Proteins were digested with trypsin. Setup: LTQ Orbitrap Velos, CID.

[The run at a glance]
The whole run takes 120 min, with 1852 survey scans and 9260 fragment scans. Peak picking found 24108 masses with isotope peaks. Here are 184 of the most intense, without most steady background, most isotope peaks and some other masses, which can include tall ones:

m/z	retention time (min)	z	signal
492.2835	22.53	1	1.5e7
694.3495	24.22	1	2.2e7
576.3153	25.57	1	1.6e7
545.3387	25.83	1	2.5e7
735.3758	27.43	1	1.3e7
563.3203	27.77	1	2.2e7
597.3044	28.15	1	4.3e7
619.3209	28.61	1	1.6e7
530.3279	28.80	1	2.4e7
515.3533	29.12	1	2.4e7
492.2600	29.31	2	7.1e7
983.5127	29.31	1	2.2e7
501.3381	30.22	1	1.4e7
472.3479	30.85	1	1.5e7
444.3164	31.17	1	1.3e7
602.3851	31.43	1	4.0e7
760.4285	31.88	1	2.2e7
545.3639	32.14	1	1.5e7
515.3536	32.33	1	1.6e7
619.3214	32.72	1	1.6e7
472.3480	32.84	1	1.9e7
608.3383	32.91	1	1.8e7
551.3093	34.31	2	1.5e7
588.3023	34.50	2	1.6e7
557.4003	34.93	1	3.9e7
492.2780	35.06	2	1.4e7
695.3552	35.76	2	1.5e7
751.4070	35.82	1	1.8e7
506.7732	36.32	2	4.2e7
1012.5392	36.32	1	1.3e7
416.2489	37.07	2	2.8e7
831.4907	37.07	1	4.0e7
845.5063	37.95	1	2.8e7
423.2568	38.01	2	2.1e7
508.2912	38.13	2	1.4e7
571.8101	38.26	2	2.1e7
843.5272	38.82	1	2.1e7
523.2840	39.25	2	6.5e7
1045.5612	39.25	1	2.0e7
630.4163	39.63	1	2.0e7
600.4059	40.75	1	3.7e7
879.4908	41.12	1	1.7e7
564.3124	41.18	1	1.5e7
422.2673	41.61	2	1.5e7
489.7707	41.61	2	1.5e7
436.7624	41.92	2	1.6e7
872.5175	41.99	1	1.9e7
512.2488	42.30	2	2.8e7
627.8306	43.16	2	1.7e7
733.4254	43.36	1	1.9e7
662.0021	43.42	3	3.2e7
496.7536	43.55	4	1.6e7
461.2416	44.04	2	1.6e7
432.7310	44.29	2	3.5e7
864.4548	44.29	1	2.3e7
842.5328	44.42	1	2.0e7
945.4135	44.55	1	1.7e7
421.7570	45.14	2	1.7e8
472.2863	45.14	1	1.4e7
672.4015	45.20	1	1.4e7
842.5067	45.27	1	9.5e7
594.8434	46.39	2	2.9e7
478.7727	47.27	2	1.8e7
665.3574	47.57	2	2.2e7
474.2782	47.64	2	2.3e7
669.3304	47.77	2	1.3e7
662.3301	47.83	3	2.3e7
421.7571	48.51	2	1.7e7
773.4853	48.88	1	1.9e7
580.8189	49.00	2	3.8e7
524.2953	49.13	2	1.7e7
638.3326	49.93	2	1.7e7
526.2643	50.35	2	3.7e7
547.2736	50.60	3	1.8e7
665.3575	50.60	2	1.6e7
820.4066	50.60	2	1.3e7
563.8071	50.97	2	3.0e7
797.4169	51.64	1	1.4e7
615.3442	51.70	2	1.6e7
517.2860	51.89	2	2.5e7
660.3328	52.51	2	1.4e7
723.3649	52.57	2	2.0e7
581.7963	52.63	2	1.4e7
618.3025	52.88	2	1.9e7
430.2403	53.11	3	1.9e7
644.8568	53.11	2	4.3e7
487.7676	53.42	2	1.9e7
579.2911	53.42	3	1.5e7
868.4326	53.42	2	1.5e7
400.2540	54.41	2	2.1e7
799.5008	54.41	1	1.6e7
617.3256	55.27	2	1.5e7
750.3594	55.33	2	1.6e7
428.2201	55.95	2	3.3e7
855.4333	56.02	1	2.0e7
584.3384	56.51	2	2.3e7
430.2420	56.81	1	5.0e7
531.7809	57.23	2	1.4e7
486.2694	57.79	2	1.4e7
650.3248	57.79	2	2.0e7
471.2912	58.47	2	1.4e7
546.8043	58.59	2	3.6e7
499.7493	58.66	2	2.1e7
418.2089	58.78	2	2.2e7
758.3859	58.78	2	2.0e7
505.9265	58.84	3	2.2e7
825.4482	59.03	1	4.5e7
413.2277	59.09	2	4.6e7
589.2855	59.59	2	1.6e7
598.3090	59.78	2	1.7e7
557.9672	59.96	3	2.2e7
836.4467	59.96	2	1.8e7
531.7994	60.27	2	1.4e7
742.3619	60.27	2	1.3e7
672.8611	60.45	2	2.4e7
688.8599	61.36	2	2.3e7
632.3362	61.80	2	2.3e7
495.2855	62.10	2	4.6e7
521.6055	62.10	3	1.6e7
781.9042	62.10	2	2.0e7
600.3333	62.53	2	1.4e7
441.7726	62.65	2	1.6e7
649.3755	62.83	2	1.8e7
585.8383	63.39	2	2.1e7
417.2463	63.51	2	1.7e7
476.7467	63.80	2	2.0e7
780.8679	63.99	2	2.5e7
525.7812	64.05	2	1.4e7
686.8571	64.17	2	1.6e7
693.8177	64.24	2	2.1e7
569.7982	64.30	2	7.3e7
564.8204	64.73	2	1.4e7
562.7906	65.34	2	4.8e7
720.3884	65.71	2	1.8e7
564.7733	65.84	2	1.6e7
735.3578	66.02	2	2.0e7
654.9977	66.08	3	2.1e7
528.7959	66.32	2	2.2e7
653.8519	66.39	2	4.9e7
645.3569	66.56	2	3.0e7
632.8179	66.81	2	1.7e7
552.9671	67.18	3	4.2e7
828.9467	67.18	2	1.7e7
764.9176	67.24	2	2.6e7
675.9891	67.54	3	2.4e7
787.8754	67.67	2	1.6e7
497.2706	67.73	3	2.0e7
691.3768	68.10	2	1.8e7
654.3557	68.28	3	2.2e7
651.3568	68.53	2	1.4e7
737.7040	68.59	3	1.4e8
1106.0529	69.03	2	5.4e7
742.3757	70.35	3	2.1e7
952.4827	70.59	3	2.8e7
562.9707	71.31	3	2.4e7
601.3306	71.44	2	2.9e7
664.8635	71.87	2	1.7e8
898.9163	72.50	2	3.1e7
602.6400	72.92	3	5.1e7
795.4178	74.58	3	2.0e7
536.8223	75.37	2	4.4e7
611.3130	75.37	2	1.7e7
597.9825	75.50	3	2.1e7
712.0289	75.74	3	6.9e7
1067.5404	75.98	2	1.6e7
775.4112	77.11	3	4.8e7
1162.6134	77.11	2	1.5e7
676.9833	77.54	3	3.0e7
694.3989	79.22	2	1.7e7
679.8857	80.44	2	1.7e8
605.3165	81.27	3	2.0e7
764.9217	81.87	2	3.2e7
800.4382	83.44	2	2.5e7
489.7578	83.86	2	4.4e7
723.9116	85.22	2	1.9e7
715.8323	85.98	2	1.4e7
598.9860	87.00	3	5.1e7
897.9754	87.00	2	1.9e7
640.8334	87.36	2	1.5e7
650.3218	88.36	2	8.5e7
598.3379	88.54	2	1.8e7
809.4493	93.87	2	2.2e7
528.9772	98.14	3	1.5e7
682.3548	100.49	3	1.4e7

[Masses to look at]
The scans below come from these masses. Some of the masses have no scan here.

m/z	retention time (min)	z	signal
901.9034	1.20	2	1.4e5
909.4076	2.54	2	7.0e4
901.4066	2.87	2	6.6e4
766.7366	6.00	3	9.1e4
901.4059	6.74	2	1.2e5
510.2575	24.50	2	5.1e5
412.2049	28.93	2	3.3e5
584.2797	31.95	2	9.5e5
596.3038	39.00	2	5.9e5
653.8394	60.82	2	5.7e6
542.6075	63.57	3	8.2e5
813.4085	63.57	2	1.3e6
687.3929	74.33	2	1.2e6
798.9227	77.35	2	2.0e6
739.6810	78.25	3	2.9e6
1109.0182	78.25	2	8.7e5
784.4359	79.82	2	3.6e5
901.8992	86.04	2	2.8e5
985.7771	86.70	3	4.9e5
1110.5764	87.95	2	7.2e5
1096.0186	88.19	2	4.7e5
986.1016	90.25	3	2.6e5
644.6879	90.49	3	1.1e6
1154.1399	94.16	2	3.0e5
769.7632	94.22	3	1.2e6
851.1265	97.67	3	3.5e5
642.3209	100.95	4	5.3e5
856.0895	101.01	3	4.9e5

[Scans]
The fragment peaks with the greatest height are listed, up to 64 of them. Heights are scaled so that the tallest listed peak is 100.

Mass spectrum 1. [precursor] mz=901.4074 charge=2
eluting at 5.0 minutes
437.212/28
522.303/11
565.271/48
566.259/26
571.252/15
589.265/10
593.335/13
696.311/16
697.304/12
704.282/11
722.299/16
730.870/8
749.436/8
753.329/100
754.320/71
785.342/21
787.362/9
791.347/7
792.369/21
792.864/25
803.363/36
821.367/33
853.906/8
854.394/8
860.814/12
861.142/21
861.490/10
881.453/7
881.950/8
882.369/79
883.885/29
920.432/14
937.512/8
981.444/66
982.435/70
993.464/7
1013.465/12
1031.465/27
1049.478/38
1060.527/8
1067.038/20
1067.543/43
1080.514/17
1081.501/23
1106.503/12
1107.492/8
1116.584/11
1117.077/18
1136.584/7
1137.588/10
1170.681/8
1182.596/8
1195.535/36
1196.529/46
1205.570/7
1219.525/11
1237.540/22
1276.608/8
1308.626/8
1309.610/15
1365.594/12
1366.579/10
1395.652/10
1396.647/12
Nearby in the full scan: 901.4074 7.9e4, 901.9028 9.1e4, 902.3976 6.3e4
Fragment assignments:
437.21 → y3
565.27 → y4
696.31 → y5
753.33 → y6
882.37 → y7
981.44 → y8
1080.51 → y9
1195.54 → y10
1308.63 → y11
1395.65 → y12
792.37 → y14++
722.30 → b7
821.37 → b8
920.43 → b9
1049.48 → b10
1106.50 → b11
1237.54 → b12
1365.59 → b13
589.27 → b6-H2O
803.36 → b8-H2O
1031.47 → b10-H2O
1219.53 → b12-H2O
792.86 → y14++ M+1
1196.53 → y10 M+1
1396.65 → y12 M+1
Candidate sequences:
- SMSTSLDVVEGMQFDR - secure

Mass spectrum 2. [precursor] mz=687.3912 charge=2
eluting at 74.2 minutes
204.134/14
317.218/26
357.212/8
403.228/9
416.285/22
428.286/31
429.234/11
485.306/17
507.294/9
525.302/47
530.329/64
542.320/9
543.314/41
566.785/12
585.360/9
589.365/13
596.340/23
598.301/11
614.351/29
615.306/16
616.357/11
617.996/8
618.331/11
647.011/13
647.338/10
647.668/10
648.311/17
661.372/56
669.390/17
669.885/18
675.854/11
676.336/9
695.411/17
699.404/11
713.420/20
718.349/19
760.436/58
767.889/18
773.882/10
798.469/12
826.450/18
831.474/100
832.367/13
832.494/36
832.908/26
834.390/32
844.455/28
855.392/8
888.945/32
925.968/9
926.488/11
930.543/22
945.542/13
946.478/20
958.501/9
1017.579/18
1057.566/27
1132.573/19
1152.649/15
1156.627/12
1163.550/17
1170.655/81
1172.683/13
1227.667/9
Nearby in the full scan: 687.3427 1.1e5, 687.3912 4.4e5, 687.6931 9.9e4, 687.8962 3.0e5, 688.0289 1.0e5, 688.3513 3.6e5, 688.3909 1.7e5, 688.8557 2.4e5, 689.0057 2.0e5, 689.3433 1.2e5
Fragment assignments:
204.13 → y2
317.22 → y3
416.29 → y4
530.33 → y5
661.37 → y6
760.44 → y7
831.47 → y8
930.54 → y9
1017.58 → y10
616.36 → y12++
357.21 → b4
543.31 → b6
614.35 → b7
713.42 → b8
844.46 → b9
958.50 → b10
1057.57 → b11
1170.66 → b12
1227.67 → b13
525.30 → b6-H2O
596.34 → b7-H2O
695.41 → b8-H2O
826.45 → b9-H2O
1152.65 → b12-H2O
Candidate sequences:
- AALTSVAVMNVIGK - secure

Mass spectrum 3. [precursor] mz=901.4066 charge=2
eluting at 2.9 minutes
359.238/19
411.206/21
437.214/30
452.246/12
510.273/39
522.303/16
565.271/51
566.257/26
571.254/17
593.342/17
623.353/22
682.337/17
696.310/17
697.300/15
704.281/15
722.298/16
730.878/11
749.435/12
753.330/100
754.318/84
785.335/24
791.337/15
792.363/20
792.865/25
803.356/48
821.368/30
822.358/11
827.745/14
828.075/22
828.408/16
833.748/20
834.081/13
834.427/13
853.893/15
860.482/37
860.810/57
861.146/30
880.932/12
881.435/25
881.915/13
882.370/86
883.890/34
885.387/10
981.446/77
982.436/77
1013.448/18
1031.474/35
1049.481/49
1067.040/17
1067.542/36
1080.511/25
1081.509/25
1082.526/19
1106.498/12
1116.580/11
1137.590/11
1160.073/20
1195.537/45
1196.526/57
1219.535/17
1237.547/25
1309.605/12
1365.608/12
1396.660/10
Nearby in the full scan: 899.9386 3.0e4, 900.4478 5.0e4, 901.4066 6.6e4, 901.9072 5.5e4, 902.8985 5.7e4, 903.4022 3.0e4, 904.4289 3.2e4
The same precursor as scan 1, but 2 min earlier. The peaks in common include that scan's y4, y5, y6, y7, y8, y9, y10 and y14++.
Fragment assignments:
437.21 → y3
565.27 → y4
696.31 → y5
753.33 → y6
882.37 → y7
981.45 → y8
1080.51 → y9
1195.54 → y10
792.36 → y14++
722.30 → b7
821.37 → b8
1049.48 → b10
1106.50 → b11
1237.55 → b12
1365.61 → b13
704.28 → b7-H2O
803.36 → b8-H2O
1031.47 → b10-H2O
1219.54 → b12-H2O
792.87 → y14++ M+1
1081.51 → y9 M+1
Candidate sequences:
- SMSTSLDVVEGMQFDR - secure

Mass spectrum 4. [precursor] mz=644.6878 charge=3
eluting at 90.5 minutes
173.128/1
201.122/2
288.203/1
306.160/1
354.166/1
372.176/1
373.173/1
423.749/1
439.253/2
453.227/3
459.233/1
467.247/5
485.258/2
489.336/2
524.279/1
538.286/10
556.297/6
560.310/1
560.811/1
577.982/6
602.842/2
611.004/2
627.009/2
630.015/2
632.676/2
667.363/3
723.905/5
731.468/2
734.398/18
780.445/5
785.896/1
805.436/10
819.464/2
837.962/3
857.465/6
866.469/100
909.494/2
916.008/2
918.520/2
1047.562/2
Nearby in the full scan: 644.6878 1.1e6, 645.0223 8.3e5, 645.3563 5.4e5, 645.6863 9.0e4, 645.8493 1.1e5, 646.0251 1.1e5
Fragment assignments:
489.34 → y4
731.47 → y6
423.75 → y7++
602.84 → y10++
667.36 → y11++
723.91 → y12++
780.45 → y13++
837.96 → y14++
866.47 → y15++
577.98 → y15+++
916.01 → y16++
611.00 → y16+++
201.12 → b2
373.17 → b4
857.47 → y15-H2O++
173.13 → a2
Candidate sequences:
- TVGDLIQ[Deamidated]KTEN[Deamidated]ELLKTK - secure

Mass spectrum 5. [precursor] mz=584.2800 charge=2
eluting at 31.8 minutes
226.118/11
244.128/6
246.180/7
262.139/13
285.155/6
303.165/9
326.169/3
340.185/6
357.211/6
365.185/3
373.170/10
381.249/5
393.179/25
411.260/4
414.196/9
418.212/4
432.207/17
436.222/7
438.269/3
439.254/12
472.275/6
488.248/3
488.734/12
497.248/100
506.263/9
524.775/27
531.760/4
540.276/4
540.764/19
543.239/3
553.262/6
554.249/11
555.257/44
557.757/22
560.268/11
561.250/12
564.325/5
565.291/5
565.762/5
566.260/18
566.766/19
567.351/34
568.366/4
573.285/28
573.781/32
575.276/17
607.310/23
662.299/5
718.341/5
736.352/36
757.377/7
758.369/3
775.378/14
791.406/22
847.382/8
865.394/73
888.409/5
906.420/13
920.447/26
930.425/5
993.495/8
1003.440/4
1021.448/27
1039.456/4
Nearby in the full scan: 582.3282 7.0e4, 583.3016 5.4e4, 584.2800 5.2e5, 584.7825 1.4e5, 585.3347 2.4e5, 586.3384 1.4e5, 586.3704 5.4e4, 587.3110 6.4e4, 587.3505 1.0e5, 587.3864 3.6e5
Fragment assignments:
262.14 → y2
393.18 → y3
506.26 → y4
607.31 → y5
736.35 → y6
865.39 → y7
993.50 → y8
497.25 → y8++
540.76 → y9++
303.17 → b3
432.21 → b4
561.25 → b5
662.30 → b6
775.38 → b7
906.42 → b8
1021.45 → b9
244.13 → y2-H2O
488.25 → y4-H2O
718.34 → y6-H2O
847.38 → y7-H2O
488.73 → y8-NH3++
531.76 → y9-H2O++
285.16 → b3-H2O
414.20 → b4-H2O
543.24 → b5-H2O
757.38 → b7-H2O
888.41 → b8-H2O
1003.44 → b9-H2O
575.28 → parent-H2O++
Candidate sequences:
- SSKEETIMDK - secure

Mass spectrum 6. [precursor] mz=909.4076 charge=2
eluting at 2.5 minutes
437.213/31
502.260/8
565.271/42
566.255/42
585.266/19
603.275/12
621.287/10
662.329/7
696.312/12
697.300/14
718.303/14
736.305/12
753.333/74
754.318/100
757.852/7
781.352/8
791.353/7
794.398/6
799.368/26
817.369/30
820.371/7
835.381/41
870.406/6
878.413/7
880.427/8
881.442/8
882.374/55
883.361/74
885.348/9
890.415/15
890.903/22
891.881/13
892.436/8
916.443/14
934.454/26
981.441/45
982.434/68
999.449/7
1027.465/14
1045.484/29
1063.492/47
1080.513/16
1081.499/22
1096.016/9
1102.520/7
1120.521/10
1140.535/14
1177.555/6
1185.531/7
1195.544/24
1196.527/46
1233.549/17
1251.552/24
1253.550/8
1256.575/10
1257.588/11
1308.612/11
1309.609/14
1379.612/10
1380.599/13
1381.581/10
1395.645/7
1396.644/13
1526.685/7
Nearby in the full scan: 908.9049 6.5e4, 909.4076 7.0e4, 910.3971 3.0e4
Compared with scan 1, this peptide measures about 16.00 Da heavier. Recurring here: that scan's y5, y6, y7, y8, y9, y10, y11 and y12. Shifted by that mass: scan 1's b12 to 1253.55, b13 to 1381.58.
Fragment assignments:
437.21 → y3
565.27 → y4
696.31 → y5
753.33 → y6
882.37 → y7
981.44 → y8
1080.51 → y9
1195.54 → y10
1308.61 → y11
1395.65 → y12
1253.55 → b12
1381.58 → b13
736.31 → y6-NH3
1063.49 → y9-NH3
1309.61 → y11 M+1
Candidate sequences:
- SM[Oxidation]STSLDVVEGMQFDR - secure

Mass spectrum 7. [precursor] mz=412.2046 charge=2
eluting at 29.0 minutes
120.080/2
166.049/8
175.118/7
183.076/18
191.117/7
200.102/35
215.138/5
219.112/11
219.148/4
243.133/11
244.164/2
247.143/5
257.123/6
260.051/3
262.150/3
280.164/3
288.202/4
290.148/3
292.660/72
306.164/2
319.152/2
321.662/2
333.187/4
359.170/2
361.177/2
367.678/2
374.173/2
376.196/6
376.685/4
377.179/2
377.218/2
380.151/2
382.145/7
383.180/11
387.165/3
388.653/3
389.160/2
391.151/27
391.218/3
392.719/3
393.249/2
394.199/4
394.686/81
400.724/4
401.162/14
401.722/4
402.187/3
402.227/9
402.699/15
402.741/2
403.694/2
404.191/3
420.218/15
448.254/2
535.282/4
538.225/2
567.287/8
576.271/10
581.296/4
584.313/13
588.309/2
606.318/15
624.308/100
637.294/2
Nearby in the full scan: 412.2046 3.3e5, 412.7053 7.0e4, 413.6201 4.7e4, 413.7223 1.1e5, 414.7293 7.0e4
Fragment assignments:
175.12 → y1
262.15 → y2
333.19 → y3
420.22 → y4
567.29 → y5
624.31 → y6
376.69 → y7++
200.10 → b2
257.12 → b3
404.19 → b4
367.68 → y7-H2O++
183.08 → b2-NH3
387.17 → b4-NH3
376.20 → a4
403.69 → parent-NH3++
120.08 → imm F
Candidate sequences:
- AQGFSASR - secure

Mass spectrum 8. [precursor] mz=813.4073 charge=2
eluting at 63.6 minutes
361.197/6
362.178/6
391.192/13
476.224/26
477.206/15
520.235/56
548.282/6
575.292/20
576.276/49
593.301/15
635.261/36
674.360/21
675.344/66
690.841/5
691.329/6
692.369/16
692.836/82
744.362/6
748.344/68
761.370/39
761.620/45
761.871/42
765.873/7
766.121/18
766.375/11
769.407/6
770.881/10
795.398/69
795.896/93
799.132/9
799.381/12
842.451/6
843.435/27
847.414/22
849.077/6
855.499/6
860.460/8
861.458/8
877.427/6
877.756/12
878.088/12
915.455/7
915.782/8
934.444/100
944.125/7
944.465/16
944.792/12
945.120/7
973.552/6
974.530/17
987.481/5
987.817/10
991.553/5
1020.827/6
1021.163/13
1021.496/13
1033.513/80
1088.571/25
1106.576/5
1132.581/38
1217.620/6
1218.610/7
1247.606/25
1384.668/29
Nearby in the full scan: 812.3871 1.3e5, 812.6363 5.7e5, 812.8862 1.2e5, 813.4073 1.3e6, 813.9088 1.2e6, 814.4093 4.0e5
Fragment assignments:
391.19 → y3
520.24 → y4
635.26 → y5
748.34 → y6
847.41 → y7
934.44 → y8
1033.51 → y9
1132.58 → y10
1247.61 → y11
1384.67 → y12
692.84 → y12++
593.30 → b5
692.37 → b6
991.55 → b9
1106.58 → b10
361.20 → b3-H2O
362.18 → b3-NH3
476.22 → b4-H2O
477.21 → b4-NH3
575.29 → b5-H2O
576.28 → b5-NH3
674.36 → b6-H2O
675.34 → b6-NH3
860.46 → b8-H2O
974.53 → b9-NH3
1088.57 → b10-H2O
1217.62 → b11-H2O
861.46 → b8-H2O M+1
Candidate sequences:
- QLHDVVSVLDESER - secure

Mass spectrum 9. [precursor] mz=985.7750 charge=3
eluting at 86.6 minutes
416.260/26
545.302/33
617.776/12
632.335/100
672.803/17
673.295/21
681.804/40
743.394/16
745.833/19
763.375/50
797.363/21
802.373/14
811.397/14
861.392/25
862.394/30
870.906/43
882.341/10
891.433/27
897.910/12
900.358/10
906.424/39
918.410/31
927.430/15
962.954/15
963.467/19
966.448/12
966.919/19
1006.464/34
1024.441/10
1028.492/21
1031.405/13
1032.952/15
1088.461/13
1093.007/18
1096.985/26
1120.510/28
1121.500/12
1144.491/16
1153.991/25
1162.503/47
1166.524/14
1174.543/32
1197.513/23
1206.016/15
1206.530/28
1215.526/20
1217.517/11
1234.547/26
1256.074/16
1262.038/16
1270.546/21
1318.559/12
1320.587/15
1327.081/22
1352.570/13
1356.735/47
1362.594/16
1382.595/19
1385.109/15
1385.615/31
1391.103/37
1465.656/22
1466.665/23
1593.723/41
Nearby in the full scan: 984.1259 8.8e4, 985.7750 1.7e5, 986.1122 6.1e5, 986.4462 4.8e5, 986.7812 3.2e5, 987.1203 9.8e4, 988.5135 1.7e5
Fragment assignments:
416.26 → y3
545.30 → y4
632.34 → y5
763.38 → y6
891.43 → y7
1006.46 → y8
1120.51 → y9
1234.55 → y10
617.78 → y10++
1362.59 → y11
681.80 → y11++
745.83 → y12++
802.37 → y13++
870.91 → y14++
906.42 → y15++
962.95 → y16++
1028.49 → y17++
1093.01 → y18++
1174.54 → y19++
1256.07 → y20++
1320.59 → y21++
1385.11 → y22++
900.36 → b7
1031.41 → b8
1144.49 → b9
1215.53 → b10
1352.57 → b11
1465.66 → b12
1593.72 → b13
797.36 → b13++
861.39 → b14++
918.41 → b15++
1032.95 → b17++
1096.99 → b18++
1162.50 → b19++
1206.02 → b20++
1270.55 → b21++
1327.08 → b22++
1391.10 → b23++
1217.52 → y10-NH3
672.80 → y11-H2O++
673.30 → y11-NH3++
862.39 → y14-NH3++
897.91 → y15-NH3++
882.34 → b7-H2O
1197.51 → b10-H2O
966.45 → b16-H2O++
966.92 → b16-NH3++
1024.44 → b17-NH3++
1088.46 → b18-NH3++
1153.99 → b19-NH3++
1262.04 → b21-NH3++
1318.56 → b22-NH3++
1382.60 → b23-NH3++
1385.62 → y22++ M+1
1466.67 → b12 M+1
Candidate sequences:
- SVEEYYEMLAHLQQNNDQMSELQR - secure

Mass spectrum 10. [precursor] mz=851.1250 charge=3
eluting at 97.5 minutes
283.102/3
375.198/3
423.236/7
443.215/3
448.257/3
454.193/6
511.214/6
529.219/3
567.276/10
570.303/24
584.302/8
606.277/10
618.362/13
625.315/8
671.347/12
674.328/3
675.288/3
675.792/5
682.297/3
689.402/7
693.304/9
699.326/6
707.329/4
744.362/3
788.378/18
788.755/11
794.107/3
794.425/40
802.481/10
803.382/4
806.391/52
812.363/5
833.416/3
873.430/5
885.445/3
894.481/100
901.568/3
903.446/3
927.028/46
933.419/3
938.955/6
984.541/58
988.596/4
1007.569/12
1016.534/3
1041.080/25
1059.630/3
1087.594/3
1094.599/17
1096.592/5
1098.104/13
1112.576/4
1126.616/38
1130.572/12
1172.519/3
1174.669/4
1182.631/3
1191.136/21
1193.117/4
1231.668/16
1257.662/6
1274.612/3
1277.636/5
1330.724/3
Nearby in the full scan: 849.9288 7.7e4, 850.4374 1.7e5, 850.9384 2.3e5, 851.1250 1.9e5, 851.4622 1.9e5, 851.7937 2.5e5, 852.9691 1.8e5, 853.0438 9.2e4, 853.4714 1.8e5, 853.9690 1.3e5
Fragment assignments:
927.03 → y17++
984.54 → y18++
1041.08 → y19++
1098.10 → y20++
1126.62 → y21++
1191.14 → y22++
794.43 → y22+++
584.30 → b6
699.33 → b7
1112.58 → y10-NH3
1182.63 → y22-NH3++
1231.67 → y23-H2O++
454.19 → b5-NH3
567.28 → b6-NH3
682.30 → b7-NH3
443.22 → internal EEAL
Candidate sequences:
- AVQ[Deamidated]GNLDPVVLLTTEEALAGEVRR - probable

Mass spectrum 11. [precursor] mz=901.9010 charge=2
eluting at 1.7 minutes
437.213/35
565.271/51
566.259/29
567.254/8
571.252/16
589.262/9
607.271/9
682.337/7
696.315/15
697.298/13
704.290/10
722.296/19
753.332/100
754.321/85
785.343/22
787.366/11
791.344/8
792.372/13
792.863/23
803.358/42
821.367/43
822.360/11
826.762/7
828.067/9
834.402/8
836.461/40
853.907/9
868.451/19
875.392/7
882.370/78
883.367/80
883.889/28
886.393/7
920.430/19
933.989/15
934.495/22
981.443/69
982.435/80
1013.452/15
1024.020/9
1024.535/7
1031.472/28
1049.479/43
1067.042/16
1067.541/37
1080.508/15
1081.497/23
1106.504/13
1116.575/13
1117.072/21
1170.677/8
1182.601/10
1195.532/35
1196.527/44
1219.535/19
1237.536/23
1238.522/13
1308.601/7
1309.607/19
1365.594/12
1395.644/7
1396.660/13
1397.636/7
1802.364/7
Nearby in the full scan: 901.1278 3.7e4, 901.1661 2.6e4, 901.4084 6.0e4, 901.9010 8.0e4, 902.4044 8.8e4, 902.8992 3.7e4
Compared with scan 1, this peptide measures about 0.99 Da heavier. The peaks in common include scan 1's b7, b8, b9, b10, b11, b12 and y3. Shifted by that mass: scan 1's y4 to 566.26, y5 to 697.30, y6 to 754.32, y7 to 883.37, y8 to 982.44.
Fragment assignments:
437.21 → y3
566.26 → y4
697.30 → y5
754.32 → y6
883.37 → y7
982.44 → y8
1081.50 → y9
1196.53 → y10
1309.61 → y11
1396.66 → y12
792.86 → y14++
607.27 → b6
722.30 → b7
821.37 → b8
920.43 → b9
1049.48 → b10
1106.50 → b11
1237.54 → b12
589.26 → b6-H2O
704.29 → b7-H2O
803.36 → b8-H2O
1031.47 → b10-H2O
1219.54 → b12-H2O
Candidate sequences:
- SMSTSLDVVEGMQ[Deamidated]FDR - probable

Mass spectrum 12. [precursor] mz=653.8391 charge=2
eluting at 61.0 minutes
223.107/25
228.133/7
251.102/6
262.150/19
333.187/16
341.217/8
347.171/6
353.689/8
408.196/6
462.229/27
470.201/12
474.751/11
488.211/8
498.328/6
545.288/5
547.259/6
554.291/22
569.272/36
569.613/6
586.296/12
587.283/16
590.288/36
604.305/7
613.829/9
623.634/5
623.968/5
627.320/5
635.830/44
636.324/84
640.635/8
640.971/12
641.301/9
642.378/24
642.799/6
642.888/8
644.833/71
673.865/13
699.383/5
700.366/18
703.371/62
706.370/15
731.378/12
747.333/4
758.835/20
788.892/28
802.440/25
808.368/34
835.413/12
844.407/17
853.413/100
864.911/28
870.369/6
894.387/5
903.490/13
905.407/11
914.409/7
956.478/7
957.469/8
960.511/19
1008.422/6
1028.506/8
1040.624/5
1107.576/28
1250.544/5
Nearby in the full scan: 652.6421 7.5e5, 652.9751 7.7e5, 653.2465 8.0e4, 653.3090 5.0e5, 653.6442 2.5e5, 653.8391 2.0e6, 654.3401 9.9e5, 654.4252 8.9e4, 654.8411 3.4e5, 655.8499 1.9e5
Fragment assignments:
262.15 → y2
333.19 → y3
462.23 → y4
590.29 → y5
703.37 → y6
802.44 → y7
903.49 → y8
960.51 → y9
1107.58 → y10
554.29 → y10++
347.17 → b3
604.31 → b6
545.29 → y10-H2O++
488.21 → b5-NH3
586.30 → b6-H2O
587.28 → b6-NH3
699.38 → b7-H2O
700.37 → b7-NH3
956.48 → b9-H2O
957.47 → b9-NH3
1028.51 → b10-NH3
644.83 → parent-H2O++
341.22 → internal VLQ
Candidate sequences:
- QAFGTVLQEASR - secure

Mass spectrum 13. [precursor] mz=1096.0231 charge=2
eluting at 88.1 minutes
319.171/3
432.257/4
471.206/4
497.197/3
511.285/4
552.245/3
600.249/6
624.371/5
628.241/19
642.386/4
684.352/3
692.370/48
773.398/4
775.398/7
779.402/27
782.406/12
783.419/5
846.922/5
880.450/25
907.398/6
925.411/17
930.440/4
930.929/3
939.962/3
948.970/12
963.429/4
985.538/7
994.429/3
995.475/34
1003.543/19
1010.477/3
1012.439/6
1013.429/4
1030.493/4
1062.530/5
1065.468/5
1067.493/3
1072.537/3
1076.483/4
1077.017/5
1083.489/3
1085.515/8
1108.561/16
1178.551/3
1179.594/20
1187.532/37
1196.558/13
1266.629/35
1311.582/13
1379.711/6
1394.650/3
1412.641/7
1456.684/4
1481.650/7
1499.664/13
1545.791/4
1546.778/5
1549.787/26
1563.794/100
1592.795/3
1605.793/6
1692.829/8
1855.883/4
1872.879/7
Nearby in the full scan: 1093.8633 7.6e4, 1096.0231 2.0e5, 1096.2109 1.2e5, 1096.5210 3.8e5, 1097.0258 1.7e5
Fragment assignments:
319.17 → y3
432.26 → y4
692.37 → y6
779.40 → y7
880.45 → y8
995.48 → y9
1108.56 → y10
1179.59 → y11
1266.63 → y12
1379.71 → y13
1563.79 → y15
782.41 → y15++
1692.83 → y16
846.92 → y16++
948.97 → y18++
628.24 → b5
925.41 → b8
1012.44 → b9
1083.49 → b10
1196.56 → b11
1311.58 → b12
1412.64 → b13
1499.66 → b14
1872.88 → b17
1545.79 → y15-H2O
1546.78 → y15-NH3
773.40 → y15-H2O++
939.96 → y18-H2O++
907.40 → b8-H2O
994.43 → b9-H2O
1065.47 → b10-H2O
1178.55 → b11-H2O
1481.65 → b14-H2O
600.25 → a5
Candidate sequences:
- YMGFEPSLSALDTSPYISGR - secure

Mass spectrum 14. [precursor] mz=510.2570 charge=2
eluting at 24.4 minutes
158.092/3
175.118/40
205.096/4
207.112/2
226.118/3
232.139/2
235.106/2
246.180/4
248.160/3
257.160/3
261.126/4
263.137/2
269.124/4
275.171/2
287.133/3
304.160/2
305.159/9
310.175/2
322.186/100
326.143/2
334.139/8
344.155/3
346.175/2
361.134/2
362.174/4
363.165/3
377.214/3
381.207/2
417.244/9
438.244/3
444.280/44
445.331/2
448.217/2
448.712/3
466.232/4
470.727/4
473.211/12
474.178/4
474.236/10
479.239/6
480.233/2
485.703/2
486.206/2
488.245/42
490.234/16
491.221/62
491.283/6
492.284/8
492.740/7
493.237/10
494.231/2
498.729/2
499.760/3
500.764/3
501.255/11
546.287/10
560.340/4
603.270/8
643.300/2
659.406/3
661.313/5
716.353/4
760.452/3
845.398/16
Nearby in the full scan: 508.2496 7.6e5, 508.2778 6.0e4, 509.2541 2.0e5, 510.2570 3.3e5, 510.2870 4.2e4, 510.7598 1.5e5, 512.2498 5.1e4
Fragment assignments:
175.12 → y1
304.16 → y2
417.24 → y3
546.29 → y4
661.31 → y5
603.27 → b5
716.35 → b6
845.40 → b7
158.09 → y1-NH3
287.13 → y2-NH3
643.30 → y5-H2O
501.26 → parent-H2O++
Candidate sequences:
- TTRDQ[Deamidated]IER - secure

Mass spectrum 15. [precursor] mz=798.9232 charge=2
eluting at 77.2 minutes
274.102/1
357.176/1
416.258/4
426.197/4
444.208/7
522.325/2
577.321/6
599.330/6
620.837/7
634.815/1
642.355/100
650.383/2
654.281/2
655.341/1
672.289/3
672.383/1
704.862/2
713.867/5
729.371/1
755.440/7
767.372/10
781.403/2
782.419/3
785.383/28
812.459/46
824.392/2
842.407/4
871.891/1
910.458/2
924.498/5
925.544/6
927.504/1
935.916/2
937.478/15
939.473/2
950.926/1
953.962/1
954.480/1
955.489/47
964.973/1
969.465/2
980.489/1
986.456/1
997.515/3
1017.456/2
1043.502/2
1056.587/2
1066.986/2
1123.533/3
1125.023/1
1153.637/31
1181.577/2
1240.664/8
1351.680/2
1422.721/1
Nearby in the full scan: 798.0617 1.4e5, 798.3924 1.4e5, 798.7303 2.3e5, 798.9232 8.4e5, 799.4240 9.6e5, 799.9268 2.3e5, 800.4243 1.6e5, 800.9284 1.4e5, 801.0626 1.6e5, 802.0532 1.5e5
Fragment assignments:
416.26 → y4
642.36 → y6
755.44 → y7
812.46 → y8
925.54 → y9
1056.59 → y10
1153.64 → y11
577.32 → y11++
1240.66 → y12
620.84 → y12++
713.87 → y14++
357.18 → b4
444.21 → b5
785.38 → b8
842.41 → b9
955.49 → b10
1181.58 → b12
1351.68 → b14
1422.72 → b15
704.86 → y14-H2O++
426.20 → b5-H2O
767.37 → b8-H2O
824.39 → b9-H2O
937.48 → b10-H2O
274.10 → internal GES
Candidate sequences:
- GLGESPMIGIPEGLAR - secure

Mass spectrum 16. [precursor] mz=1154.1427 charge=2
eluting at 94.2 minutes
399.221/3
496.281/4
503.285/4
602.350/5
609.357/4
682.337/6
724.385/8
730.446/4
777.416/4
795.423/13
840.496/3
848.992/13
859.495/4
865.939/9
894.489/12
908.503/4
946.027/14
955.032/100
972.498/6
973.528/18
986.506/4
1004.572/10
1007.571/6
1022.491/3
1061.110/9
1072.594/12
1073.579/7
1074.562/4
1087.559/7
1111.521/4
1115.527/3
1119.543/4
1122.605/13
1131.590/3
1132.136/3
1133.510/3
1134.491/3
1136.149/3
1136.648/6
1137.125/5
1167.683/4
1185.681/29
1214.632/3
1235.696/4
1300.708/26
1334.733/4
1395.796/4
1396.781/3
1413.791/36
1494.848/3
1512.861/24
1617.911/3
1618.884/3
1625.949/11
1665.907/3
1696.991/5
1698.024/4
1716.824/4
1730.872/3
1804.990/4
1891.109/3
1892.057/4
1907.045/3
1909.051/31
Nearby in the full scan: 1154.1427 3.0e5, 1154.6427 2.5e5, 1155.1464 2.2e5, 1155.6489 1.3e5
Fragment assignments:
503.29 → y5
602.35 → y6
730.45 → y7
859.50 → y8
973.53 → y9
1072.59 → y10
1185.68 → y11
1300.71 → y12
1413.79 → y13
1512.86 → y14
1625.95 → y15
1696.99 → y16
848.99 → y16++
1909.05 → y18
955.03 → y18++
1004.57 → y19++
1061.11 → y20++
399.22 → b4
496.28 → b5
682.34 → b7
795.42 → b8
894.49 → b9
1007.57 → b10
1122.61 → b11
1235.70 → b12
1334.73 → b13
1804.99 → b17
1167.68 → y11-H2O
1395.80 → y13-H2O
1396.78 → y13-NH3
1494.85 → y14-H2O
840.50 → y16-NH3++
1892.06 → y18-NH3
946.03 → y18-H2O++
777.42 → b8-H2O
609.36 → internal PDALVI
Candidate sequences:
- GELVPDALVIDLVNEKVTGTPK - secure

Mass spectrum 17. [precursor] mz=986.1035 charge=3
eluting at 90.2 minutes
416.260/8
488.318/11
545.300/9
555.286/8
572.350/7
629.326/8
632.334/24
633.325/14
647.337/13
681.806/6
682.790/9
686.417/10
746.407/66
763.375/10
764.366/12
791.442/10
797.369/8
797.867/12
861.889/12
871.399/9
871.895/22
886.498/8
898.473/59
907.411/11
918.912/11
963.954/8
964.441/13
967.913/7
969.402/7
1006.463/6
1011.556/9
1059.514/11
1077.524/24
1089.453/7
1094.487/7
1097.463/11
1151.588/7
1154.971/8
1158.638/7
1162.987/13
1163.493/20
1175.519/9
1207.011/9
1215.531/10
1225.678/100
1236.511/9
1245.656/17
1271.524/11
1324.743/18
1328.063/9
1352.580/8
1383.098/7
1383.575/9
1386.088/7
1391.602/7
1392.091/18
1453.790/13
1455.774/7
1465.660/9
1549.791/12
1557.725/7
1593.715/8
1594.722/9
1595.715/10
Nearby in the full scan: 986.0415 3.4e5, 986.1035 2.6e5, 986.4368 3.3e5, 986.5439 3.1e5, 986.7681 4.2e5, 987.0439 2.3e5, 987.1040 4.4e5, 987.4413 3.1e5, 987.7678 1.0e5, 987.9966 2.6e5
Fragment assignments:
416.26 → y3
545.30 → y4
632.33 → y5
763.38 → y6
1006.46 → y8
681.81 → y11++
871.40 → y14++
1215.53 → b10
1352.58 → b11
1465.66 → b12
1594.72 → b13
797.87 → b13++
861.89 → b14++
918.91 → b15++
1097.46 → b18++
1162.99 → b19++
1391.60 → b23++
1383.10 → b23-NH3++
1163.49 → b19++ M+1
1595.72 → b13 M+1
Candidate sequences:
- SVEEYYEMLAHLQ[Deamidated]QNNDQMSELQR - uncertain
- SVEEYYEMLAHLQQ[Deamidated]NNDQMSELQR - uncertain
Localization is not certain.

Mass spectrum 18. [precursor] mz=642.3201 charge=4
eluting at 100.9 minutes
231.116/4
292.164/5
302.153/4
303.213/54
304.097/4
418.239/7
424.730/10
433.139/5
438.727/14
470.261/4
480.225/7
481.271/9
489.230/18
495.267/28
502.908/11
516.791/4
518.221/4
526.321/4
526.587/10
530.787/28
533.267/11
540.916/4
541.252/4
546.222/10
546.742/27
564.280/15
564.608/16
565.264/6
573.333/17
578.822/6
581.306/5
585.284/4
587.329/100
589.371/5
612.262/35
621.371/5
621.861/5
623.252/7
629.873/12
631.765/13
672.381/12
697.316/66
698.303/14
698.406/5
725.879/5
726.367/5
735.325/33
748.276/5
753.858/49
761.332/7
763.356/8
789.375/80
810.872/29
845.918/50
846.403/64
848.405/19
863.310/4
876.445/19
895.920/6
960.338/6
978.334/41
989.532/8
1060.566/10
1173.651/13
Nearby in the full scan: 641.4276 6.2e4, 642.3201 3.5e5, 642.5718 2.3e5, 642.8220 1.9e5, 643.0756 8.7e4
Fragment assignments:
303.21 → y2
418.24 → y3
533.27 → y4
735.33 → y6
848.41 → y7
489.23 → y8++
546.74 → y9++
612.26 → y10++
697.32 → y12++
753.86 → y13++
502.91 → y13+++
789.38 → y14++
526.59 → y14+++
845.92 → y15++
564.28 → y15+++
292.16 → b2
763.36 → b6
876.45 → b7
438.73 → b7++
989.53 → b8
495.27 → b8++
1060.57 → b9
530.79 → b9++
1173.65 → b10
587.33 → b10++
672.38 → b12++
480.23 → y8-H2O++
631.77 → y11-H2O++
302.15 → internal LGM
304.10 → internal GMD
433.14 → internal GMDE
470.26 → internal LQDI
Candidate sequences:
- YKDLQDIIAILGMDELSDDDKR - secure

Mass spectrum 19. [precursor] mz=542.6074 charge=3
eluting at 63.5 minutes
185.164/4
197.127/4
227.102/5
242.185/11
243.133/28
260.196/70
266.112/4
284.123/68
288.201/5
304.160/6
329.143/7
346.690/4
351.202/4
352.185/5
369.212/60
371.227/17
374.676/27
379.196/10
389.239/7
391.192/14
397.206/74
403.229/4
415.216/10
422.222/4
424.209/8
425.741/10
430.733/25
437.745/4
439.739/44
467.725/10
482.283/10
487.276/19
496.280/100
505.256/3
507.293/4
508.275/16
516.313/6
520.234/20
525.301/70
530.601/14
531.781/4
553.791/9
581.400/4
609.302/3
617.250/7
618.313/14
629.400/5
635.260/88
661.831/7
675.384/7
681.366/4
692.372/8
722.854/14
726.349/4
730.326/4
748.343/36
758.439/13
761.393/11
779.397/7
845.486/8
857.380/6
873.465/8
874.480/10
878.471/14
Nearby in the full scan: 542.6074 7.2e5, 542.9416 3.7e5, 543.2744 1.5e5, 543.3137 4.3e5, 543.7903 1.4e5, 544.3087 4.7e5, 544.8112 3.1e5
Same neutral mass as scan 8, in a different charge state and at about the same time. Shared peaks include that scan's b6, y3, y4, y5 and y6.
Fragment assignments:
304.16 → y2
391.19 → y3
520.23 → y4
635.26 → y5
748.34 → y6
374.68 → y6++
424.21 → y7++
467.73 → y8++
692.37 → b6
346.69 → b6++
779.40 → b7
878.47 → b8
439.74 → b8++
496.28 → b9++
553.79 → b10++
618.31 → b11++
661.83 → b12++
726.35 → b13++
617.25 → y5-H2O
730.33 → y6-H2O
761.39 → b7-H2O
430.73 → b8-H2O++
487.28 → b9-H2O++
609.30 → b11-H2O++
415.22 → internal SVLD
Candidate sequences:
- QLHDVVSVLDESER - secure

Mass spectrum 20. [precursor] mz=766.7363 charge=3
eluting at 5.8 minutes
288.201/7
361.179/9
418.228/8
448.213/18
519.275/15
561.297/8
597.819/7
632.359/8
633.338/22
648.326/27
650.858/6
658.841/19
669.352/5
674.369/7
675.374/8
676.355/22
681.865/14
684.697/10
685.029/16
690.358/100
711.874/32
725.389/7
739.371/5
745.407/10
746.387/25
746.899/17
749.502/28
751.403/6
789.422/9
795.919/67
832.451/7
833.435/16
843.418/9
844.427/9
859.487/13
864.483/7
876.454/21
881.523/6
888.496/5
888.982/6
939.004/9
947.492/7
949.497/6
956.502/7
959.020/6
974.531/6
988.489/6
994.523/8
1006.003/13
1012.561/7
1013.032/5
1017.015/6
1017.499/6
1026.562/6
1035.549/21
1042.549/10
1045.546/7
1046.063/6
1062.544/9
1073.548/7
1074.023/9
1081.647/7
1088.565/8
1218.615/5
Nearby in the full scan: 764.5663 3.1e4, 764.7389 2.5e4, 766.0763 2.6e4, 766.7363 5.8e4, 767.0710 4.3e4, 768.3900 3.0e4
Fragment assignments:
288.20 → y2
633.34 → y5
690.36 → y6
789.42 → y7
876.45 → y8
947.49 → y9
658.84 → y12++
844.43 → y15++
1035.55 → y19++
1042.55 → y10-H2O
Candidate sequences:
- N[Deamidated]IPATLEEIQQLASVGCEIIR - probable

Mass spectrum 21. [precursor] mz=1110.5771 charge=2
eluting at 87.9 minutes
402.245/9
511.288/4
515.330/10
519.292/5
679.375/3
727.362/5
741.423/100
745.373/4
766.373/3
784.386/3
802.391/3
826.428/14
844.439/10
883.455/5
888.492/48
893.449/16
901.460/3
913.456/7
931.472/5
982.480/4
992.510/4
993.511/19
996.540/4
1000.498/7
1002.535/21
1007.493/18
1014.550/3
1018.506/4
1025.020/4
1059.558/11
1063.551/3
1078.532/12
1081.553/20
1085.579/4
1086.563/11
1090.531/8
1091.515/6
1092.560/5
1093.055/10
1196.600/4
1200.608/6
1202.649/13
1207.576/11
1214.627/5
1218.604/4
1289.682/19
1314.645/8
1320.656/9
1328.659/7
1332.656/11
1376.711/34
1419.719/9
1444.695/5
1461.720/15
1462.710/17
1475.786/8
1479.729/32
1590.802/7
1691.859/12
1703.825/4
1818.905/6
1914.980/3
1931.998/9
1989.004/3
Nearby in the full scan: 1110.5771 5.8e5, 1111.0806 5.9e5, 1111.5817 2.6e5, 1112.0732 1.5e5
Fragment assignments:
402.25 → y4
515.33 → y5
741.42 → y7
888.49 → y8
1002.54 → y9
1202.65 → y11
1289.68 → y12
1376.71 → y13
1475.79 → y14
1590.80 → y15
1691.86 → y16
745.37 → b8
844.44 → b9
931.47 → b10
1018.51 → b11
1332.66 → b14
1479.73 → b15
1818.91 → b18
1932.00 → b19
1989.00 → b20
1085.58 → y10-H2O
1086.56 → y10-NH3
511.29 → b6-H2O
727.36 → b8-H2O
826.43 → b9-H2O
913.46 → b10-H2O
1000.50 → b11-H2O
1200.61 → b13-H2O
1314.65 → b14-H2O
1461.72 → b15-H2O
1462.71 → b15-NH3
1914.98 → b19-NH3
Candidate sequences:
- TAGVTVTDVSSVTNFPEILGGR - secure

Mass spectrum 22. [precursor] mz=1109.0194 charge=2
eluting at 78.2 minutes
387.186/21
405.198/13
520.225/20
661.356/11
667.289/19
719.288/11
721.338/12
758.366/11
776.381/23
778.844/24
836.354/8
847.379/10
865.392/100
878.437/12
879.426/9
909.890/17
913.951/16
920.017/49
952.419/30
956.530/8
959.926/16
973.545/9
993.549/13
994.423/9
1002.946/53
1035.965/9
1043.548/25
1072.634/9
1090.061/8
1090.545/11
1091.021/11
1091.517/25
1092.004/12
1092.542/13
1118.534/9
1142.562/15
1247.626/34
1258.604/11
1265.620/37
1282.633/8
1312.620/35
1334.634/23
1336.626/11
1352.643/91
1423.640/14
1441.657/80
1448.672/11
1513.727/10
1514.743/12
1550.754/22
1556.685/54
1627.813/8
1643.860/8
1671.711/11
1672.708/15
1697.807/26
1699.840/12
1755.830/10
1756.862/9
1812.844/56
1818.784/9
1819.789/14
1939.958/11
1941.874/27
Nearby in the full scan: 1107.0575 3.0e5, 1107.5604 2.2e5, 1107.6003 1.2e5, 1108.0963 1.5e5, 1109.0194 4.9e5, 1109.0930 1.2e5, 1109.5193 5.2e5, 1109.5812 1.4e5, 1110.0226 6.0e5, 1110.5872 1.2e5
Fragment assignments:
405.20 → y3
520.23 → y4
667.29 → y5
865.39 → y7
952.42 → y8
1312.62 → y11
1441.66 → y12
721.34 → y12++
1556.69 → y13
778.84 → y13++
1671.71 → y14
836.35 → y14++
1818.78 → y15
909.89 → y15++
1002.95 → y17++
661.36 → b6
776.38 → b7
1118.53 → b10
1265.62 → b11
1352.64 → b12
1550.75 → b14
1697.81 → b15
1812.84 → b16
1941.87 → b17
1035.97 → b18++
387.19 → y3-H2O
847.38 → y7-H2O
1423.64 → y12-H2O
994.42 → y17-NH3++
758.37 → b7-H2O
1247.63 → b11-H2O
1334.63 → b12-H2O
1090.55 → a10
719.29 → internal PTFDEE
1672.71 → y14 M+1
1819.79 → y15 M+1
Candidate sequences:
- VLSVFDDQ[Deamidated]GRFSPTFDEEK - secure

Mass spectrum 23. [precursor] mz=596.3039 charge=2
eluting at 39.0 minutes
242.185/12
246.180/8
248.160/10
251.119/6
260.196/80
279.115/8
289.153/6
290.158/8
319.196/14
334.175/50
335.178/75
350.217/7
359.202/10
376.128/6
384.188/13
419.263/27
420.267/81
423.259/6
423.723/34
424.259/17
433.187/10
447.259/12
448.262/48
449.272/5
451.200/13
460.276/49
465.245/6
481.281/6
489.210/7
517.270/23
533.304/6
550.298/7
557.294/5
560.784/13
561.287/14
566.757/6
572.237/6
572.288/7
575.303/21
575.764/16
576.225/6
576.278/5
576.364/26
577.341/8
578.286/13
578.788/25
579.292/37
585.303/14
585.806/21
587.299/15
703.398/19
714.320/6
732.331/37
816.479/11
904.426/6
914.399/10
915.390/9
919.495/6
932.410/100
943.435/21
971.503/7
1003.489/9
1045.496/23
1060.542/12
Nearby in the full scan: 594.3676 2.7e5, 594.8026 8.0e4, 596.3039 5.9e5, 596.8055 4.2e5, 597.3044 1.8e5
Fragment assignments:
260.20 → y2
460.28 → y4
575.30 → y5
703.40 → y6
816.48 → y7
919.50 → y8
517.27 → y9++
560.78 → y10++
376.13 → b4
489.21 → b5
732.33 → b7
932.41 → b9
1045.50 → b10
242.19 → y2-H2O
557.29 → y5-H2O
714.32 → b7-H2O
914.40 → b9-H2O
915.39 → b9-NH3
587.30 → parent-H2O++
561.29 → y10++ M+1
Candidate sequences:
- ASNCLKN[Deamidated]AEIK - secure

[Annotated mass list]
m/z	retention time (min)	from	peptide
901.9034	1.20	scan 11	SMSTSLDVVEGMQ[Deamidated]FDR
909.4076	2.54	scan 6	SM[Oxidation]STSLDVVEGMQFDR
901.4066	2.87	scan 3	SMSTSLDVVEGMQFDR
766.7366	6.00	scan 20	N[Deamidated]IPATLEEIQQLASVGCEIIR
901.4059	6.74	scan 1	SMSTSLDVVEGMQFDR
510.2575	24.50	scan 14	TTRDQ[Deamidated]IER
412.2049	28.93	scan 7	AQGFSASR
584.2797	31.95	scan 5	SSKEETIMDK
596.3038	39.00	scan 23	ASNCLKN[Deamidated]AEIK
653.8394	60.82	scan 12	QAFGTVLQEASR
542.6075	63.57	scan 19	QLHDVVSVLDESER
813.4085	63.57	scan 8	QLHDVVSVLDESER
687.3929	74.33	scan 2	AALTSVAVMNVIGK
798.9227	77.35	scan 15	GLGESPMIGIPEGLAR
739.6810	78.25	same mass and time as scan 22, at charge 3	VLSVFDDQ[Deamidated]GRFSPTFDEEK
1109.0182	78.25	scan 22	VLSVFDDQ[Deamidated]GRFSPTFDEEK
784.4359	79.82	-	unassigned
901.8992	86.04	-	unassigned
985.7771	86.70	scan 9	SVEEYYEMLAHLQQNNDQMSELQR
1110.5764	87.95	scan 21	TAGVTVTDVSSVTNFPEILGGR
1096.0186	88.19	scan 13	YMGFEPSLSALDTSPYISGR
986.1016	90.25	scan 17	SVEEYYEMLAHLQ[Deamidated]QNNDQMSELQR (site uncertain)
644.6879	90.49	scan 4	TVGDLIQ[Deamidated]KTEN[Deamidated]ELLKTK
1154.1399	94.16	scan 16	GELVPDALVIDLVNEKVTGTPK
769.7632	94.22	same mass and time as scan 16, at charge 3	GELVPDALVIDLVNEKVTGTPK
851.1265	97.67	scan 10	AVQ[Deamidated]GNLDPVVLLTTEEALAGEVRR
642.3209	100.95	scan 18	YKDLQDIIAILGMDELSDDDKR
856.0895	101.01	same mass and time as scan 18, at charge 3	YKDLQDIIAILGMDELSDDDKR